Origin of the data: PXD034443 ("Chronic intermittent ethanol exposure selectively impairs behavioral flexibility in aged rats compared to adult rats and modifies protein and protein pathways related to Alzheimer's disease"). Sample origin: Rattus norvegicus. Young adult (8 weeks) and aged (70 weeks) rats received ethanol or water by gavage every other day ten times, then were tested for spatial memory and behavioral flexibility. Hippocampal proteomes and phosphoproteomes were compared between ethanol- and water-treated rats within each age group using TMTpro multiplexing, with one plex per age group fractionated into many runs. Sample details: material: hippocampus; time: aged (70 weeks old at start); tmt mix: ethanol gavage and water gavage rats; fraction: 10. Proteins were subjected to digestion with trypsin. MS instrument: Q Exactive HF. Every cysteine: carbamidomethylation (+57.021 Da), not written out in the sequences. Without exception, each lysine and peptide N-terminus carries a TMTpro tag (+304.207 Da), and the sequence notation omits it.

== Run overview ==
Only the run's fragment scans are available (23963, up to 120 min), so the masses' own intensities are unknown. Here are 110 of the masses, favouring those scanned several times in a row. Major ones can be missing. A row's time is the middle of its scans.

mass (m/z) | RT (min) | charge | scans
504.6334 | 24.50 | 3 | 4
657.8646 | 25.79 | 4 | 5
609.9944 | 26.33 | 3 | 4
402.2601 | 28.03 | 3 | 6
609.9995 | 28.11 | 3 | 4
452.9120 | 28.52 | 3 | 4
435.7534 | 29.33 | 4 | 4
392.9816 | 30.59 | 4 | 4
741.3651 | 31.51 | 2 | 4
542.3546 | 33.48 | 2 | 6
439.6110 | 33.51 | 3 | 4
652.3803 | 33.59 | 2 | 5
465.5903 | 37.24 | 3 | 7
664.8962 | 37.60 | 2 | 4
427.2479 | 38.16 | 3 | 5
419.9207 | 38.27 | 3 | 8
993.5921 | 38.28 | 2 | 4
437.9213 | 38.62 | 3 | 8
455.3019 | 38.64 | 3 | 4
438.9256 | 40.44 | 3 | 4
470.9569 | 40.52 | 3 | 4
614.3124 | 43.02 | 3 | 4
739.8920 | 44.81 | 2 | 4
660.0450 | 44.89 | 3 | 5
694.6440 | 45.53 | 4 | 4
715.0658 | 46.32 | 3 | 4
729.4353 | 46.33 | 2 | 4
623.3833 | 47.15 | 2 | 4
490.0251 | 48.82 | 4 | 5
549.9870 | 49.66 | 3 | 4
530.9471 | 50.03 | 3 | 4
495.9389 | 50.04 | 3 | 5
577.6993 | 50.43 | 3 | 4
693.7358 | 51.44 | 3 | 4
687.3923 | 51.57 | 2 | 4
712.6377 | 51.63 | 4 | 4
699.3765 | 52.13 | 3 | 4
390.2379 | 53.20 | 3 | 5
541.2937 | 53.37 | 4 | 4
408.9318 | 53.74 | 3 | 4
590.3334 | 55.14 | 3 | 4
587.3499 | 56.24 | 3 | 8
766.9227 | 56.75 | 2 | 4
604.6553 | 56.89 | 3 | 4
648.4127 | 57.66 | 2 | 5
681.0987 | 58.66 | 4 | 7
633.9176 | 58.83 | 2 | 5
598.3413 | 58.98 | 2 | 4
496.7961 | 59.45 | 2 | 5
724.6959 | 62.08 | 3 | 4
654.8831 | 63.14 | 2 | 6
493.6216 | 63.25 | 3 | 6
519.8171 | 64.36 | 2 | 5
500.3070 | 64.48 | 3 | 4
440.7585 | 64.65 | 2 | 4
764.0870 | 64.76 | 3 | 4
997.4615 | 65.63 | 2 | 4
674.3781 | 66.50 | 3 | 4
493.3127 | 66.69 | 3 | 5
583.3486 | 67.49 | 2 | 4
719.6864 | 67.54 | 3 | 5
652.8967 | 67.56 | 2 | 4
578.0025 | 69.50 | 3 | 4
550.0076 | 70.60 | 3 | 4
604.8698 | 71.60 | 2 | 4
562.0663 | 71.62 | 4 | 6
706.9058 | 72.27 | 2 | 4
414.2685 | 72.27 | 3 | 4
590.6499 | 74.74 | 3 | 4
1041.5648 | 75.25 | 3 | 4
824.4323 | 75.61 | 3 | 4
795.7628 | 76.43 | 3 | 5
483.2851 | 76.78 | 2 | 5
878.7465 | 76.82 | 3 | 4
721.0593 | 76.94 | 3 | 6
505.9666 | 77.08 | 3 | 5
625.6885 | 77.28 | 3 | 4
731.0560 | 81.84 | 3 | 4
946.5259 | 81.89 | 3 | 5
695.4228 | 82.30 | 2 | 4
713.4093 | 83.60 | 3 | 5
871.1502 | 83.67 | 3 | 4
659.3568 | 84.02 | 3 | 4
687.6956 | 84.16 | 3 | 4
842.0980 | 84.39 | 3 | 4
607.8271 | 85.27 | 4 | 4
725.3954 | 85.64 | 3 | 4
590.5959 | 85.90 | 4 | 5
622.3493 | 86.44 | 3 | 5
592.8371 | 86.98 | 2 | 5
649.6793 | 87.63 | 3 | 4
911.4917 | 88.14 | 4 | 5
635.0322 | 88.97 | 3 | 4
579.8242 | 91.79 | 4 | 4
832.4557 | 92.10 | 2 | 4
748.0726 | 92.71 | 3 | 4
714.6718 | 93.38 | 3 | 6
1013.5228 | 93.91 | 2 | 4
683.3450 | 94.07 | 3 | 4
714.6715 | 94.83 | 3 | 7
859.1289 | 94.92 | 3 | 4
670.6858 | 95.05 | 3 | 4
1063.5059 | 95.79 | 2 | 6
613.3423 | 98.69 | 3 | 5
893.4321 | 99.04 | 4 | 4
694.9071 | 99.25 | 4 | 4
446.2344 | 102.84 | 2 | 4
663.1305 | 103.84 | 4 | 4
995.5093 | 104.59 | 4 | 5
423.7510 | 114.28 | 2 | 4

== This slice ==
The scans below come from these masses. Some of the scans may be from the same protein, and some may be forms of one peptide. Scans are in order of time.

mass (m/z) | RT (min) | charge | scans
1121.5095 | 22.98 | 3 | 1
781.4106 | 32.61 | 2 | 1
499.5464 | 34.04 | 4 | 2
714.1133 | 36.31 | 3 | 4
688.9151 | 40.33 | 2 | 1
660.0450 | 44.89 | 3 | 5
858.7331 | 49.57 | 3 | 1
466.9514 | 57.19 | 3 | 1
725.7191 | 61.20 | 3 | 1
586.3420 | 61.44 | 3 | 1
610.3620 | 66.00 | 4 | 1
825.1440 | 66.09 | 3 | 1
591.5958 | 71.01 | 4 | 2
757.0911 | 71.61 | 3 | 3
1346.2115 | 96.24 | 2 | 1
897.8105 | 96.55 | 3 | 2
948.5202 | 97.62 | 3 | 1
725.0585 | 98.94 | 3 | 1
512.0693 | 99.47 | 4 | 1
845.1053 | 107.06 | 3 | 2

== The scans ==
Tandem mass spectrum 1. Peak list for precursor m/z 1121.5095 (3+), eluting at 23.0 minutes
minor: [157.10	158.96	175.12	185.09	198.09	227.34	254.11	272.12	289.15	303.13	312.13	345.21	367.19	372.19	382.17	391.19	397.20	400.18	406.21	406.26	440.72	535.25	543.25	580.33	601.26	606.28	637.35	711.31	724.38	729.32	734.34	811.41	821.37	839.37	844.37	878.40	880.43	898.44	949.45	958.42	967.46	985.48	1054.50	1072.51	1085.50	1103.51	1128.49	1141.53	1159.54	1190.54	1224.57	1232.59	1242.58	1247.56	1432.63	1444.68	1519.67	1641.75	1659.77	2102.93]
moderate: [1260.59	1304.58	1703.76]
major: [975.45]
Fragment annotation:
mz,ion
175.12,y1 +R
391.19,y3 +SE
535.25,y5 +GS
606.28,y6 +A
734.34,y7 +Q
821.37,y8 +S
878.40,y9 +G
975.45,y10 +P
1103.51,y11 +Q
1190.54,y12 +S
1247.56,y13 +G
1304.58,y14 +G
1432.63,y15 +Q
1519.67,y16 +S
1703.76,y18 +PS
2102.93,y22
406.26,b1 +T
580.33,b3 +SS
637.35,b4 +G
724.38,b5 +S
811.41,b6 +S
898.44,b7 +S
985.48,b8 +S
1072.51,b9 +S
1159.54,b10 +S
1260.59,b11 +T
1444.68,b13 +PS
1659.77,b15 +SQ
958.42,y10-17
1085.50,y11-18
543.25,y11-18(2+)
880.43,b7-18
967.46,b8-18
1054.50,b9-18
1141.53,b10-18
1242.58,b11-18
1641.75,b15-18
1232.59,a11
157.10,int(PS-28)
185.09,int(PS)
254.11,int(PSS-18)
272.12,int(PSS)
303.13,int(SSQ)
400.18,int(PSSQ)
Proposed sequence: TSSGSSSSSSTPSSQPSSQGGSQPGSQAGSSER
Probability: 0.99
From: non-specific serine/threonine protein kinase (Tnik, A0A0G2K490)

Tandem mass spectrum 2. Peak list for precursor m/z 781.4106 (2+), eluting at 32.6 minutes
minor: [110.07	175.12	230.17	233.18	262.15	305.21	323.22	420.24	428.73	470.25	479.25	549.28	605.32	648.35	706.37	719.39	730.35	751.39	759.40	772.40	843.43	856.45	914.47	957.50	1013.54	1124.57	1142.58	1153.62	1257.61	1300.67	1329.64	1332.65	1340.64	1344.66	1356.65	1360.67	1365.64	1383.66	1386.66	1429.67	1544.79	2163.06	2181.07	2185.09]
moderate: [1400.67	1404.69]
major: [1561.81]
Fragment annotation:
mz,ion
175.12,y1 +R
262.15,y2 +S
605.32,y5 +LTE
706.37,y6 +T
843.43,y7 +H
914.47,y8 +A
1013.54,y9 +V
1142.58,y10 +E
420.24,b1 +D
549.28,b2 +E
648.35,b3 +V
719.39,b4 +A
856.45,b5 +H
428.73,b5(2+)
957.50,b6 +T
479.25,b6(2+)
1300.67,b9 +LTE
1124.57,y10-18
470.25,b6-18(2+)
1153.62,b8-18
772.40,parent-18(2+)
1561.81,parent
110.07,H immonium
305.21,intact tag
Proposed sequence: DEVAHTLTESR
Probability: 0.99
From: RAC-gamma serine/threonine-protein kinase (Akt3, Q63484)

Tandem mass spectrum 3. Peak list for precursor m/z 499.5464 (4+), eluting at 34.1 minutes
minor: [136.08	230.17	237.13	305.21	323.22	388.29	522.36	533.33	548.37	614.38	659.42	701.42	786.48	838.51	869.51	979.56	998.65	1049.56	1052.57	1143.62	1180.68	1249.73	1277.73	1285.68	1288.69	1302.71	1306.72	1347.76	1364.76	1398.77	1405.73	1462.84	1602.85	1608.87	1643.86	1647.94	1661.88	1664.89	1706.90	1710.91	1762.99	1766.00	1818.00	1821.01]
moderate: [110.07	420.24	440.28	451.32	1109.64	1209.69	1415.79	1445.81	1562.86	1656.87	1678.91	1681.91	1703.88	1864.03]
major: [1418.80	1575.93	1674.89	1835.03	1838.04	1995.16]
Fragment annotation:
mz,ion
451.32,y1 +K
614.38,y2 +Y
701.42,y3 +S
869.51,y5 +PA
1209.69,y8 +PSR
1462.84,y10 +PR
1575.93,y11 +I
420.24,b1 +D
533.33,b2 +I
786.48,b4 +PR
1445.81,y10-17
1109.64,b7-17
1277.73,b9-17
1364.76,b10-17
1995.16,parent
136.08,Y immonium
305.21,intact tag
Proposed sequence: DIPRPSRPASYK
Probability: 0.99
From: non-specific serine/threonine protein kinase (Tnik, A0A0G2K490)

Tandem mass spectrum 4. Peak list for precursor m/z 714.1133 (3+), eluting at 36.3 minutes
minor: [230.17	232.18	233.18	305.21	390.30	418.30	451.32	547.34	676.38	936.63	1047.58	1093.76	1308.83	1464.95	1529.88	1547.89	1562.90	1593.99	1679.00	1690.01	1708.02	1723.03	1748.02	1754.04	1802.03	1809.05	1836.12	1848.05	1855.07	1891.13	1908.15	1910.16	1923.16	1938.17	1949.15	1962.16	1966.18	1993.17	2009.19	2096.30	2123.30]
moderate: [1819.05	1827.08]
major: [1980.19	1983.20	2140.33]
Fragment annotation:
mz,ion
451.32,y1 +K
1093.76,y4 +PLK
1464.95,y7 +TNR
1593.99,y8 +E
1723.03,y9 +E
418.30,b1 +I
547.34,b2 +E
676.38,b3 +E
1047.58,b6 +TNR
1690.01,b9 +PLK
390.30,a1
2140.33,parent
305.21,intact tag
Proposed sequence: IEETNRPLKK
Probability: 0.90
From: non-specific serine/threonine protein kinase (Tnik, A0A0G2K490)

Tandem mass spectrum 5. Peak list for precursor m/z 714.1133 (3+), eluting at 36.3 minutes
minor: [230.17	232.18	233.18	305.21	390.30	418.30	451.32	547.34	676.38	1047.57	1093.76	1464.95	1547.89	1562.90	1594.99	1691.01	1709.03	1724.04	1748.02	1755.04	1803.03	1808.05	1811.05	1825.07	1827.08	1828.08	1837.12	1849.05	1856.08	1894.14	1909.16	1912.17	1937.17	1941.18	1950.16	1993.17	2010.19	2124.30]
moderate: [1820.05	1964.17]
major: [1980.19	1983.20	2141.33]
Same precursor as scan 4 and at about the same time. The peaks in common include scan 4's b1, b2, b3, b6, y1, y4 and y7.
Fragment annotation:
mz,ion
451.32,y1 +K
1093.76,y4 +PLK
1464.95,y7 +TNR
418.30,b1 +I
547.34,b2 +E
676.38,b3 +E
1047.57,b6 +TNR
390.30,a1
305.21,intact tag
Proposed sequence: IEETNRPLKK
Probability: 0.90
From: non-specific serine/threonine protein kinase (Tnik, A0A0G2K490)

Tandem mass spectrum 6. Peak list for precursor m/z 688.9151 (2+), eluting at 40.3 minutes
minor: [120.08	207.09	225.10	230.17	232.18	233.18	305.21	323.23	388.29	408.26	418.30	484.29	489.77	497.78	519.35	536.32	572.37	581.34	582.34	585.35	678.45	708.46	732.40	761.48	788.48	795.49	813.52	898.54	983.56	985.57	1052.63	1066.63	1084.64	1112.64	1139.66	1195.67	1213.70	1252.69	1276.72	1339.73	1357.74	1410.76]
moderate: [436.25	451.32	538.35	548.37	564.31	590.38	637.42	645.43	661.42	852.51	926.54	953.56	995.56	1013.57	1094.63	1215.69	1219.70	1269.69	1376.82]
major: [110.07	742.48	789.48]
Fragment annotation:
mz,ion
451.32,y1 +K
548.37,y2 +P
645.43,y3 +P
742.48,y4 +P
813.52,y5 +A
436.25,b1 +M
564.31,b2 +Q
732.40,b4 +AP
408.26,a1
536.32,a2
1376.82,parent
305.21,intact tag
Proposed sequence: MQAPPPK
Probability: 0.99
From: Protein PRRC2A (Prrc2a, Q6MG48)
Likely also present: ITAAQHSVTGSAVSK, 3+, precursor 689.07. Ions: b2 519.35, y2 538.35, b3 590.38, y3 637.42, b4 661.42, y4 708.46, b5 789.48, y5 795.49, y6 852.51, b6 926.54, y7 953.56, b7 1013.57, y8 1052.63, b8 1112.64, y9 1139.66, y10 1276.72, b11 1357.74

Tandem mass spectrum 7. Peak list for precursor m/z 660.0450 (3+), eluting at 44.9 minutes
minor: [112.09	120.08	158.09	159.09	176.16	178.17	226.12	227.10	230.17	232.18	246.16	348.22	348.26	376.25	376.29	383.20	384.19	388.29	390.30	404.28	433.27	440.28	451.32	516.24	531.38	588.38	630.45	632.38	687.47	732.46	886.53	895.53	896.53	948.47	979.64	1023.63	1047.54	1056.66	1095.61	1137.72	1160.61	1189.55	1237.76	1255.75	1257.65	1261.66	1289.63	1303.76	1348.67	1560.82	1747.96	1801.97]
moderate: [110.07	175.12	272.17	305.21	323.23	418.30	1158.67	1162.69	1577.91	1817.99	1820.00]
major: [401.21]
Fragment annotation:
mz,ion
175.12,y1 +R
401.21,y3 +PE
516.24,y4 +D
1348.67,y9
1560.82,y11 +LV
418.30,b1 +I
531.38,b2 +L
630.45,b3 +V
687.47,b4 +G
1577.91,b9
158.09,y1-17
383.20,y3-18
384.19,y3-17
390.30,a1
112.09,R-17 immonium
305.21,intact tag
Proposed sequence: ILVGNKNDDPER
Probability: 0.99
From: Ras-related protein Rab-35 (Rab35, Q5U316)

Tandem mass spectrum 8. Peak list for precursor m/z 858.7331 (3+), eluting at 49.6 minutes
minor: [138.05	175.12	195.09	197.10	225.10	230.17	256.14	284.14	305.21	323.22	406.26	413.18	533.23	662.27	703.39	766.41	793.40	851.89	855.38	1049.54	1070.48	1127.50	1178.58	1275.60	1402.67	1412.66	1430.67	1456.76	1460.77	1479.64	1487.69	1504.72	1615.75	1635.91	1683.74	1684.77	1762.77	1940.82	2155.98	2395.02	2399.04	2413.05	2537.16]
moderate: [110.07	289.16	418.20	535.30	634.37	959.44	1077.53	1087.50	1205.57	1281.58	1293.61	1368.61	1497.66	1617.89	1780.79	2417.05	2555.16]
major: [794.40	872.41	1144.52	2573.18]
Fragment annotation:
mz,ion
175.12,y1 +R
289.16,y2 +N
418.20,y3 +E
533.23,y4 +D
662.27,y5 +E
872.41,y7 +PL
959.44,y8 +S
1087.50,y9 +Q
1144.52,y10 +G
1281.58,y11 +H
1368.61,y12 +S
1497.66,y13 +E
1683.74,y14 +W
1780.79,y15 +P
1940.82,y16 +C
406.26,b1 +T
535.30,b2 +E
634.37,b3 +V
794.40,b4 +C
1077.53,b6 +PW
1293.61,b8 +ES
1430.67,b9 +H
1487.69,b10 +G
1615.75,b11 +Q
851.89,b12(2+) +S
855.38,y7-17
1070.48,y9-17
1127.50,y10-17
1479.64,y13-18
1762.77,y15-18
1275.60,b8-18
1412.66,b9-18
1684.77,b12-18
766.41,a4
1049.54,a6
1402.67,a9
195.09,int(HG)
197.10,int(SH-28)
225.10,int(SH)
256.14,int(PW-28)
284.14,int(PW)
413.18,int(PWE)
110.07,H immonium
305.21,intact tag
Proposed sequence: TEVCPWESHGQSPLEDENR
Probability: 0.99
From: Metabotropic glycine receptor (Gpr158, D4A6L0)

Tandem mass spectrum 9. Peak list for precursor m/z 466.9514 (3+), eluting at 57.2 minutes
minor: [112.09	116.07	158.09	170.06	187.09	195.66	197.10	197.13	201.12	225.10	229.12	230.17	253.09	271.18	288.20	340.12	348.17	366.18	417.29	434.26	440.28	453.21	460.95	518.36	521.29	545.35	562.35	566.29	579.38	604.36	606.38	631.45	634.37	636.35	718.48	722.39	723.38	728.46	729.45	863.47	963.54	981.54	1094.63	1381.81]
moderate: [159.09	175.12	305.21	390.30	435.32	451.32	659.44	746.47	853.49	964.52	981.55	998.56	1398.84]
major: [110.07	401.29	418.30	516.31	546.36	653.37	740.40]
Fragment annotation:
mz,ion
175.12,y1 +R
288.20,y2 +L
401.29,y3 +L
516.31,y4 +D
653.37,y5 +H
740.40,y6 +S
853.49,y7 +L
981.55,y8 +Q
418.30,b1 +L
546.36,b2 +Q
659.44,b3 +L
746.47,b4 +S
998.56,b6 +HD
158.09,y1-17
271.18,y2-17
636.35,y5-17
722.39,y6-18
723.38,y6-17
963.54,y8-18
964.52,y8-17
728.46,b4-18
729.45,b4-17
981.54,b6-17
390.30,a1
518.36,a2
631.45,a3
718.48,a4
460.95,parent-18(3+)
1398.84,parent
197.10,int(SH-28)
201.12,int(LS)
225.10,int(SH)
229.12,int(DL)
253.09,int(HD)
340.12,int(SHD)
366.18,int(HDL)
453.21,int(LSHD)
110.07,H immonium
112.09,R-17 immonium
305.21,intact tag
Proposed sequence: LQLSHDLLR
Probability: 0.99
From: Neuromedin B (Nmb, D4A1W6)

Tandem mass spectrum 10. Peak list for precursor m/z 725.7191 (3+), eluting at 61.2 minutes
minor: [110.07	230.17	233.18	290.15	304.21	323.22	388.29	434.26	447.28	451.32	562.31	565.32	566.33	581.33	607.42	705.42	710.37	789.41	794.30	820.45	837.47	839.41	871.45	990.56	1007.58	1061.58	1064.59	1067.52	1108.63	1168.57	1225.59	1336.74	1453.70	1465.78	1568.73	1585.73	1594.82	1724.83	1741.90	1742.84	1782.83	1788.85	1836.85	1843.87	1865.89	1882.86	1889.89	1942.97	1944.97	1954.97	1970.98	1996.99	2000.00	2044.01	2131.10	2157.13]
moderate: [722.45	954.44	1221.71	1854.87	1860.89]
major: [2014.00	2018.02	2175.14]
Fragment annotation:
mz,ion
451.32,y1 +K
607.42,y2 +R
304.21,y2(2+)
722.45,y3 +D
837.47,y4 +D
1007.58,y6 +GI
1108.63,y7 +T
1221.71,y8 +L
1336.74,y9 +D
1465.78,y10 +E
1594.82,y11 +E
1741.90,y12 +F
871.45,y12(2+)
434.26,b1 +E
581.33,b2 +F
710.37,b3 +E
839.41,b4 +E
954.44,b5 +D
1067.52,b6 +L
1168.57,b7 +T
1225.59,b8 +G
1453.70,b10 +ID
1568.73,b11 +D
1724.83,b12 +R
705.42,y3-17
820.45,y4-17
990.56,y6-17
2175.14,parent
Proposed sequence: EFEEDLTGIDDRK
Probability: 0.99
From: Retinol-binding protein 1 (Rbp1, P02696)

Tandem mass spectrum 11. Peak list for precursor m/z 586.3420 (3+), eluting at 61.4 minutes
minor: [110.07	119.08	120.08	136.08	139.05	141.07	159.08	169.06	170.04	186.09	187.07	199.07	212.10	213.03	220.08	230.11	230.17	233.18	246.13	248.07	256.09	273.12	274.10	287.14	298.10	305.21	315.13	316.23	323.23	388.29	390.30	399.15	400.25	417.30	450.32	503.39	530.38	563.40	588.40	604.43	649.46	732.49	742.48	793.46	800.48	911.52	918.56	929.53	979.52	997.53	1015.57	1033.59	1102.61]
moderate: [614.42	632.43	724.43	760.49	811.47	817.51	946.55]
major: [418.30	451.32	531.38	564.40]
Fragment annotation:
mz,ion
451.32,y1 +K
564.40,y2 +L
724.43,y3 +C
811.47,y4 +S
997.53,y6 +GE
418.30,b1 +L
531.38,b2 +I
632.43,b3 +T
760.49,b4 +Q
817.51,b5 +G
946.55,b6 +E
1033.59,b7 +S
793.46,y4-18
979.52,y6-18
614.42,b3-18
742.48,b4-18
800.48,b5-17
929.53,b6-17
1015.57,b7-18
390.30,a1
503.39,a2
604.43,a3
732.49,a4
918.56,a6
159.08,int(GE-28)
169.06,int(GE-18)
186.09,int(QG)
187.07,int(GE)
212.10,int(TQ-18)
220.08,int(SC-28)
230.11,int(TQ)
248.07,int(SC)
256.09,int(GES-18)
274.10,int(GES)
287.14,int(TQG)
315.13,int(QGE)
305.21,intact tag
Proposed sequence: LITQGESCLK
Probability: 0.99
From: Complement C3 (C3, P01026)

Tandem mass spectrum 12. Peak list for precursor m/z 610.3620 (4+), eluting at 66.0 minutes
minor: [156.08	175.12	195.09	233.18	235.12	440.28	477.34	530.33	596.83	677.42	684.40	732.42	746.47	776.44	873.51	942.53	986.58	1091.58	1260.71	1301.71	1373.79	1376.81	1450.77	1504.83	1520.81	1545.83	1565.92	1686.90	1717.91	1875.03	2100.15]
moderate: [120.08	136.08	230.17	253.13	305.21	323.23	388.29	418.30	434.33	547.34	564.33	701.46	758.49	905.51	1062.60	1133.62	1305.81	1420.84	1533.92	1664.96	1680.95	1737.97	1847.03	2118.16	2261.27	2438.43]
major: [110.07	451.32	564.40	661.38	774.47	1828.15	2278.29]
Fragment annotation:
mz,ion
451.32,y1 +K
564.40,y2 +I
701.46,y3 +H
758.49,y4 +G
873.51,y5 +D
1305.81,y6 +K
1420.84,y7 +D
1533.92,y8 +L
1664.96,y9 +M
418.30,b1 +L
547.34,b2 +E
661.38,b3 +N
774.47,b4 +L
905.51,b5 +M
1133.62,b7 +LD
1565.92,b8 +K
1680.95,b9 +D
1737.97,b10 +G
1875.03,b11 +H
746.47,a4
1847.03,a11
2438.43,parent
195.09,int(GH)
776.44,int(LDKD)
110.07,H immonium
305.21,intact tag
Proposed sequence: LENLMLDKDGHIK
Probability: 0.99
From: RAC-gamma serine/threonine-protein kinase (Akt3, Q63484) (or a close relative)

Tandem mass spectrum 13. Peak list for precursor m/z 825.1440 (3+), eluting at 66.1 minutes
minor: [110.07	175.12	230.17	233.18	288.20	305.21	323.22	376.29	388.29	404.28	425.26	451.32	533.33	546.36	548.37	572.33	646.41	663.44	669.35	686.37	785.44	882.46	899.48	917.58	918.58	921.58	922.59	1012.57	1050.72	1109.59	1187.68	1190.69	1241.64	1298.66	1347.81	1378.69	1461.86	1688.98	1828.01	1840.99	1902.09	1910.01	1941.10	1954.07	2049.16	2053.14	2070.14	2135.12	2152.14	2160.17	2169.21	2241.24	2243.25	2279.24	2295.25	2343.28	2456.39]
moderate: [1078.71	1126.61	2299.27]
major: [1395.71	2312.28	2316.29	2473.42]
Fragment annotation:
mz,ion
175.12,y1 +R
288.20,y2 +L
425.26,y3 +H
572.33,y4 +F
686.37,y5 +N
785.44,y6 +V
899.48,y7 +N
1012.57,y8 +L
1126.61,y9 +N
1241.64,y10 +D
1298.66,y11 +G
1395.71,y12 +P
1828.01,y13 +K
1941.10,y14 +L
2070.14,y15 +E
404.28,b1 +V
533.33,b2 +E
646.41,b3 +L
1078.71,b4 +K
1347.81,b7 +PGD
1461.86,b8 +N
1688.98,b10 +LN
1902.09,b12 +VN
2049.16,b13 +F
669.35,y5-17
882.46,y7-17
1109.59,y9-17
1378.69,y12-17
2169.21,b14-17
376.29,a1
1050.72,a4
2473.42,parent
110.07,H immonium
305.21,intact tag
Proposed sequence: VELKPGDNLNVNFHLR
Probability: 0.99
From: Complement C3 (C3, P01026)

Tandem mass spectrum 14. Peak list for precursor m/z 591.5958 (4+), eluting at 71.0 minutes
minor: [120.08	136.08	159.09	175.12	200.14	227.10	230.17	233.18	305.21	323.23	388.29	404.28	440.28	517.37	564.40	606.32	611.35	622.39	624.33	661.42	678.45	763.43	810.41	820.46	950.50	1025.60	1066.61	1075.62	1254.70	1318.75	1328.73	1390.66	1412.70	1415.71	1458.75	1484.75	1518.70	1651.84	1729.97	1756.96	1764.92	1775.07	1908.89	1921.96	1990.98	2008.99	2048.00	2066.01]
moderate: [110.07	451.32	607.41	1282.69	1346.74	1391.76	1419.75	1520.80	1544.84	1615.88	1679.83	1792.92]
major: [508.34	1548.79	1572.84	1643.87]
Fragment annotation:
mz,ion
451.32,y1 +K
508.34,y2 +G
607.41,y3 +V
404.28,b1 +V
517.37,b2 +L
763.43,b4 +MD
820.46,b5 +G
1075.62,b7 +VR
1346.74,b10 +PSS
1572.84,b12 +PE
1643.87,b13 +A
1756.96,b14 +L
1328.73,b10-18
1318.75,a10
1544.84,a12
1615.88,a13
227.10,int(PE)
305.21,intact tag
Proposed sequence: VLMDGVRPSSPEALVGK
Probability: 0.99
From: Complement C3 (C3, P01026)

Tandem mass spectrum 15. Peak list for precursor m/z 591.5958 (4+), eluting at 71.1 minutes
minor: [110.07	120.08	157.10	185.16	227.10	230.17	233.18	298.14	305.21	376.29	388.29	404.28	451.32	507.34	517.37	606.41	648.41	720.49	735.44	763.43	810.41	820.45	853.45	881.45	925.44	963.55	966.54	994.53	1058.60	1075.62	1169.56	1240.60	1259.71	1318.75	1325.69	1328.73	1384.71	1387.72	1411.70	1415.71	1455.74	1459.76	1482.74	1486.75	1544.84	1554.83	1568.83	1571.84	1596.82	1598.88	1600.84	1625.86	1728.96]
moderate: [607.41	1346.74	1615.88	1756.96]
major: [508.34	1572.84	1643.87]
The same precursor as scan 14 and at about the same time. The peaks in common include scan 14's b7, b10, b12, b13, b14, y1, y2 and y3.
Fragment annotation:
mz,ion
451.32,y1 +K
508.34,y2 +G
607.41,y3 +V
720.49,y4 +L
404.28,b1 +V
517.37,b2 +L
648.41,b3 +M
763.43,b4 +D
820.45,b5 +G
1075.62,b7 +VR
1259.71,b9 +PS
1346.74,b10 +S
1572.84,b12 +PE
1643.87,b13 +A
1756.96,b14 +L
1058.60,b7-17
1328.73,b10-18
1554.83,b12-18
1625.86,b13-18
376.29,a1
735.44,a4
1318.75,a10
1544.84,a12
1615.88,a13
1728.96,a14
157.10,int(GV)
227.10,int(PE)
298.14,int(PEA)
305.21,intact tag
Proposed sequence: VLMDGVRPSSPEALVGK
Probability: 0.99
From: Complement C3 (C3, P01026)

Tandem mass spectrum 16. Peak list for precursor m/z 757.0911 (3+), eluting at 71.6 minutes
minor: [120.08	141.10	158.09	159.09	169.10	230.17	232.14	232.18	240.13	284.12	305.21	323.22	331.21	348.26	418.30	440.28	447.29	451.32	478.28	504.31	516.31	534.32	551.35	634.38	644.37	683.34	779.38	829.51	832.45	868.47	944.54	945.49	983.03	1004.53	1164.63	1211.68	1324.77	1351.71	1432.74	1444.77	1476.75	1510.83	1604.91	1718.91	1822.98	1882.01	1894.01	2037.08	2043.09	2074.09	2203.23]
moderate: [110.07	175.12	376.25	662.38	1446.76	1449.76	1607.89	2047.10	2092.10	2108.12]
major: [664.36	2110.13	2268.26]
Fragment annotation:
mz,ion
175.12,y1 +R
232.14,y2 +G
331.21,y3 +V
478.28,y4 +F
664.36,y5 +W
779.38,y6 +D
1211.68,y7 +K
1324.77,y8 +L
1510.83,y10 +GE
1607.89,y11 +P
868.47,y12(2+) +Q
1822.98,y13 +S
1894.01,y14 +A
376.25,b1 +A
447.29,b2 +A
534.32,b3 +S
662.38,b4 +Q
945.49,b7 +PGE
158.09,y1-17
1718.91,y12-17
516.31,b3-18
644.37,b4-18
348.26,a1
634.38,a4
284.12,int(PGE)
829.51,int(PGELK)
944.54,int(PGELKD)
120.08,F immonium
159.09,W immonium
305.21,intact tag
Proposed sequence: AASQPGELKDWFVGR
Probability: 0.99
From: Carboxypeptidase E (Cpe, P15087)

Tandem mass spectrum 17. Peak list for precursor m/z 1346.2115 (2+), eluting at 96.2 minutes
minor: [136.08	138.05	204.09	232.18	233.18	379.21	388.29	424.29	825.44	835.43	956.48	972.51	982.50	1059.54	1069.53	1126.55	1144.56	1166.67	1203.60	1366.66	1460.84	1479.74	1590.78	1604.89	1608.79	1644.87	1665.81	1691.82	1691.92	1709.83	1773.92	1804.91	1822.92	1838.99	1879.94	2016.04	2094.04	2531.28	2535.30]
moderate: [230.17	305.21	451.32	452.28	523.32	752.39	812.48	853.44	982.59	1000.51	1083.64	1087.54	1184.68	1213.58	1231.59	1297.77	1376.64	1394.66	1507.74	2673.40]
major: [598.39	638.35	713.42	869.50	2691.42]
Fragment annotation:
mz,ion
451.32,y1 +K
598.39,y2 +F
713.42,y3 +D
812.48,y4 +V
869.50,y5 +G
982.59,y6 +I
1083.64,y7 +T
1184.68,y8 +T
1297.77,y9 +I
1460.84,y10 +Y
1604.89,y12 +GS
1691.92,y13 +S
1838.99,y14 +F
452.28,b1 +F
523.32,b2 +A
638.35,b3 +D
752.39,b4 +N
853.44,b5 +T
1000.51,b6 +F
1087.54,b7 +S
1144.56,b8 +G
1231.59,b9 +S
1394.66,b10 +Y
1507.74,b11 +I
1608.79,b12 +T
1709.83,b13 +T
1822.92,b14 +I
1879.94,b15 +G
2094.04,b17 +VD
1166.67,y8-18
835.43,b5-18
982.50,b6-18
1069.53,b7-18
1126.55,b8-18
1213.58,b9-18
1376.64,b10-18
1590.78,b12-18
1691.82,b13-18
1804.91,b14-18
424.29,a1
825.44,a5
972.51,a6
1059.54,a7
1203.60,a9
1366.66,a10
1479.74,a11
2691.42,parent
136.08,Y immonium
305.21,intact tag
Proposed sequence: FADNTFSGSYITTIGVDFK
Probability: 0.99
From: Ras-related protein Rab-35 (Rab35, Q5U316)

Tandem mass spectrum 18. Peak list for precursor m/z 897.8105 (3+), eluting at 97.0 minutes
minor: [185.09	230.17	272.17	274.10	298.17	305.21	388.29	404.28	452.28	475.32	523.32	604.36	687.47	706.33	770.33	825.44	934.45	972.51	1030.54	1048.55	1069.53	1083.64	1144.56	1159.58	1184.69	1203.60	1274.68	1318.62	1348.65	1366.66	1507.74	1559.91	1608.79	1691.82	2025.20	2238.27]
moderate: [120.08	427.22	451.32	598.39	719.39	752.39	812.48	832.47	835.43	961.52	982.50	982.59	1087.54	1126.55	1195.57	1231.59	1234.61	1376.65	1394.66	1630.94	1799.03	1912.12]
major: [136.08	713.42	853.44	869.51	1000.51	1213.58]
The same neutral mass as scan 17, at another charge. The peaks in common include scan 17's y1, y2, y3, y4, y5, y6, y7 and y8.
Fragment annotation:
mz,ion
451.32,y1 +K
598.39,y2 +F
713.42,y3 +D
812.48,y4 +V
869.51,y5 +G
982.59,y6 +I
1083.64,y7 +T
1184.69,y8 +T
452.28,b1 +F
523.32,b2 +A
752.39,b4 +DN
853.44,b5 +T
1000.51,b6 +F
1087.54,b7 +S
1144.56,b8 +G
1231.59,b9 +S
1394.66,b10 +Y
1507.74,b11 +I
1608.79,b12 +T
961.52,y15-18(2+)
835.43,b5-18
982.50,b6-18
1069.53,b7-18
1126.55,b8-18
1213.58,b9-18
1376.65,b10-18
1691.82,b13-18
825.44,a5
972.51,a6
1203.60,a9
1366.66,a10
120.08,F immonium
136.08,Y immonium
305.21,intact tag
Proposed sequence: FADNTFSGSYITTIGVDFK
Probability: 0.99
From: Ras-related protein Rab-35 (Rab35, Q5U316)

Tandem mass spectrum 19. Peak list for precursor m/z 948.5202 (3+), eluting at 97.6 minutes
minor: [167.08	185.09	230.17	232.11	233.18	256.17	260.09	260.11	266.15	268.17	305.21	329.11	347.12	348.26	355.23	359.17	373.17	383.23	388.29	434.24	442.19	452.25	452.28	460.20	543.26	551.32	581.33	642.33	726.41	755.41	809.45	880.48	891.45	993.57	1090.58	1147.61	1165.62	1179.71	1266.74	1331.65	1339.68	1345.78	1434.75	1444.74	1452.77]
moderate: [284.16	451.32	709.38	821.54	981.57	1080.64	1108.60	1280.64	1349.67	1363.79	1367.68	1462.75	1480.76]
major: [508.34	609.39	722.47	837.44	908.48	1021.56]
Fragment annotation:
mz,ion
451.32,y1 +K
508.34,y2 +G
609.39,y3 +T
722.47,y4 +I
821.54,y5 +V
981.57,y6 +C
1080.64,y7 +V
1179.71,y8 +V
1266.74,y9 +S
1363.79,y10 +P
452.28,b1 +F
581.33,b2 +E
709.38,b3 +Q
837.44,b4 +Q
908.48,b5 +A
1021.56,b6 +L
1108.60,b7 +S
1165.62,b8 +G
1280.64,b9 +D
1367.68,b10 +S
1480.76,b11 +L
1345.78,y10-18
891.45,b5-17
1090.58,b7-18
1147.61,b8-18
1349.67,b10-18
1462.75,b11-18
809.45,a4
880.48,a5
993.57,a6
1339.68,a10
1452.77,a11
167.08,int(PS-18)
185.09,int(PS)
232.11,int(VC-28)
260.09,int(SGD)
260.11,int(VC)
266.15,int(PSV-18)
284.16,int(PSV)
347.12,int(SGDS)
359.17,int(VVC)
373.17,int(LSGD)
383.23,int(PSVV)
543.26,int(PSVVC)
642.33,int(PSVVCV)
305.21,intact tag
Proposed sequence: FEQQALSGDSLPSVVCVITGK
Probability: 0.99
From: Chitobiosyldiphosphodolichol beta-mannosyltransferase (Alg1, D4A5S6)

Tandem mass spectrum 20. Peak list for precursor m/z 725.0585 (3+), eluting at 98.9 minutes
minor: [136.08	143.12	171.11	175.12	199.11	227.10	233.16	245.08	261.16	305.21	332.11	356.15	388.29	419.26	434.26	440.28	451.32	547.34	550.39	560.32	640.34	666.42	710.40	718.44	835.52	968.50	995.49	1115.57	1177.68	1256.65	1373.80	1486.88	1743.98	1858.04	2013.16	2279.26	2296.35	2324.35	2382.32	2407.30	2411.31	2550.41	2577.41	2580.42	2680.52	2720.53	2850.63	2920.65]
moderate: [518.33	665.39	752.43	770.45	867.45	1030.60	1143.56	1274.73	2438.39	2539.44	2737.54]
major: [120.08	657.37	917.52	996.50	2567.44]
Fragment annotation:
mz,ion
175.12,y1 +R
560.32,y5
657.37,y6 +P
770.45,y7 +L
917.52,y8 +F
1030.60,y9 +I
1177.68,y10 +F
419.26,b1 +N
518.33,b2 +V
665.39,b3 +F
752.43,b4 +S
867.45,b5 +D
996.50,b6 +E
1143.56,b7 +F
1256.65,b8 +I
640.34,y6-17
968.50,a6
1115.57,a7
233.16,int(FI-28)
245.08,int(DE)
261.16,int(FI)
332.11,int(SDE)
120.08,F immonium
305.21,intact tag
Proposed sequence: NVFSDEFIFLPGNTLR
Probability: 0.99
From: Dihydroxyacetone phosphate acyltransferase (Gnpat, Q9ES71)

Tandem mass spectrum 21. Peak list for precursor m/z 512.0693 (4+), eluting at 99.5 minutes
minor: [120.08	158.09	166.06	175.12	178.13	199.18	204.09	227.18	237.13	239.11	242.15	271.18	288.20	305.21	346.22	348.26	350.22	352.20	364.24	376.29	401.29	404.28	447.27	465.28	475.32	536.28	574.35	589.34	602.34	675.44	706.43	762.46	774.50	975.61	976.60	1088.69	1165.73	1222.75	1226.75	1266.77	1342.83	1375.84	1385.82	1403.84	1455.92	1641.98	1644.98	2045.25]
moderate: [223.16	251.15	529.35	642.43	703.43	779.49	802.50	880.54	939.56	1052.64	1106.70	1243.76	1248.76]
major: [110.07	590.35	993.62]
Fragment annotation:
mz,ion
175.12,y1 +R
288.20,y2 +L
401.29,y3 +L
529.35,y4 +Q
642.43,y5 +L
779.49,y6 +H
880.54,y7 +T
993.62,y8 +L
1106.70,y9 +I
1243.76,y10 +H
1342.83,y11 +V
1455.92,y12 +L
1641.98,y14 +AD
404.28,b1 +V
475.32,b2 +A
590.35,b3 +D
703.43,b4 +L
802.50,b5 +V
939.56,b6 +H
1052.64,b7 +I
1165.73,b8 +L
1266.77,b9 +T
1403.84,b10 +H
1644.98,b12 +LQ
158.09,y1-17
271.18,y2-17
762.46,y6-17
975.61,y8-18
976.60,y8-17
1088.69,y9-18
1226.75,y10-17
1248.76,b9-18
1385.82,b10-18
376.29,a1
675.44,a4
774.50,a5
1375.84,a10
2045.25,parent
199.18,int(IL-28)
223.16,int(HI-28)
227.18,int(IL)
237.13,int(VH)
239.11,int(TH)
242.15,int(LQ)
251.15,int(HI)
350.22,int(LVH)
352.20,int(LTH)
364.24,int(HIL)
465.28,int(HILT)
110.07,H immonium
305.21,intact tag
Proposed sequence: VADLVHILTHLQLLR
Probability: 0.99
From: Interleukin-1 receptor-associated kinase 1 (Irak1, A0A0G2JYX9)

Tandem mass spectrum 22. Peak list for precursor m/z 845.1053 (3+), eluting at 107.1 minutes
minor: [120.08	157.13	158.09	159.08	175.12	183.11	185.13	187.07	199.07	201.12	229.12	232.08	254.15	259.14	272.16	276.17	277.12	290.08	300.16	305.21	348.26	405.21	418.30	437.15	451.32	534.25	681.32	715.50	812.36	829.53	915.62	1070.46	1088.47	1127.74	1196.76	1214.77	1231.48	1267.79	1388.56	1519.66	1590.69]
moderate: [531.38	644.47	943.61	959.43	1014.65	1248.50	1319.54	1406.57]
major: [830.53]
Fragment annotation:
mz,ion
175.12,y1 +R
276.17,y2 +T
405.21,y3 +E
534.25,y4 +E
681.32,y5 +F
812.36,y6 +M
959.43,y7 +F
1088.47,y8 +E
1248.50,y9 +C
1319.54,y10 +A
1406.57,y11 +S
1519.66,y12 +I
1590.69,y13 +A
418.30,b1 +L
531.38,b2 +L
644.47,b3 +I
715.50,b4 +A
830.53,b5 +D
943.61,b6 +L
1014.65,b7 +A
1127.74,b8 +I
1214.77,b9 +S
158.09,y1-17
259.14,y2-17
1070.46,y8-18
1231.48,y9-17
1388.56,y11-18
1196.76,b9-18
1267.79,b10-18
915.62,a6
157.13,int(IA-28)
159.08,int(SA)
183.11,int(IS-18)
185.13,int(IA)
187.07,int(AD)
201.12,int(IS)
229.12,int(DL)
232.08,int(AC)
254.15,int(AIS-18)
272.16,int(AIS)
277.12,int(EF)
290.08,int(CE)
300.16,int(IAD)
437.15,int(CEF)
120.08,F immonium
305.21,intact tag
Proposed sequence: LLIADLAISACEFMFEETR
Probability: 0.99
From: Long-chain specific acyl-CoA dehydrogenase, mitochondrial (Acadl, P15650)

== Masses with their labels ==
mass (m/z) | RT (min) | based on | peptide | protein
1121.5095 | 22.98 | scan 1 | TSSGSSSSSSTPSSQPSSQGGSQPGSQAGSSER | Tnik
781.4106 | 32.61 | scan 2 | DEVAHTLTESR | Akt3
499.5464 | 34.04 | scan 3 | DIPRPSRPASYK | Tnik
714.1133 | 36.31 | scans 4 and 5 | IEETNRPLKK | Tnik
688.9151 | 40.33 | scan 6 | MQAPPPK | Prrc2a
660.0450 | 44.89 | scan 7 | ILVGNKNDDPER | Rab35
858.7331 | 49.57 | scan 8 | TEVCPWESHGQSPLEDENR | Gpr158
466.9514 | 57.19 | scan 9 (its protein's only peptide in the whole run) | LQLSHDLLR | Nmb (rests on one peptide)
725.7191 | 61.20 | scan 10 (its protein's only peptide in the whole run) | EFEEDLTGIDDRK | Rbp1 (rests on one peptide)
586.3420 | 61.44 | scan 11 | LITQGESCLK | C3
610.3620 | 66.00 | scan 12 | LENLMLDKDGHIK | Akt3 (or a close relative)
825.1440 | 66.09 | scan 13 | VELKPGDNLNVNFHLR | C3
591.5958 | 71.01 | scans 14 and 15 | VLMDGVRPSSPEALVGK | C3
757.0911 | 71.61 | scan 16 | AASQPGELKDWFVGR | Cpe
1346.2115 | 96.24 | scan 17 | FADNTFSGSYITTIGVDFK | Rab35
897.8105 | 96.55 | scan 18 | FADNTFSGSYITTIGVDFK | Rab35
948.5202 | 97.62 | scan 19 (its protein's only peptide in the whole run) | FEQQALSGDSLPSVVCVITGK | Alg1 (rests on one peptide)
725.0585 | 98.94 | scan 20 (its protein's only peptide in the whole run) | NVFSDEFIFLPGNTLR | Gnpat (rests on one peptide)
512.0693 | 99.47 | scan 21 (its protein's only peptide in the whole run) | VADLVHILTHLQLLR | Irak1 (rests on one peptide)
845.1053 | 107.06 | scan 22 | LLIADLAISACEFMFEETR | Acadl

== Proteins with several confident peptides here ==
- Scans 1, 3, 4 and 5: 3 peptides of non-specific serine/threonine protein kinase (Tnik, A0A0G2K490). These scans cover residues 725-757, 786-797 and 816-825 of its 1360 residues.
- Scans 2 and 12: 2 peptides of RAC-gamma serine/threonine-protein kinase (Akt3, Q63484). These scans cover residues 188-198 and 274-286 of its 479 residues. 1 of the peptides could also come from a close relative.
- Scans 7, 17 and 18: 2 peptides of Ras-related protein Rab-35 (Rab35, Q5U316). These scans cover residues 28-46 and 116-127 of its 201 residues.
- Scans 11, 13, 14 and 15: 3 peptides of Complement C3 (C3, P01026). These scans cover residues 306-322, 462-477 and 713-722 of its 1663 residues.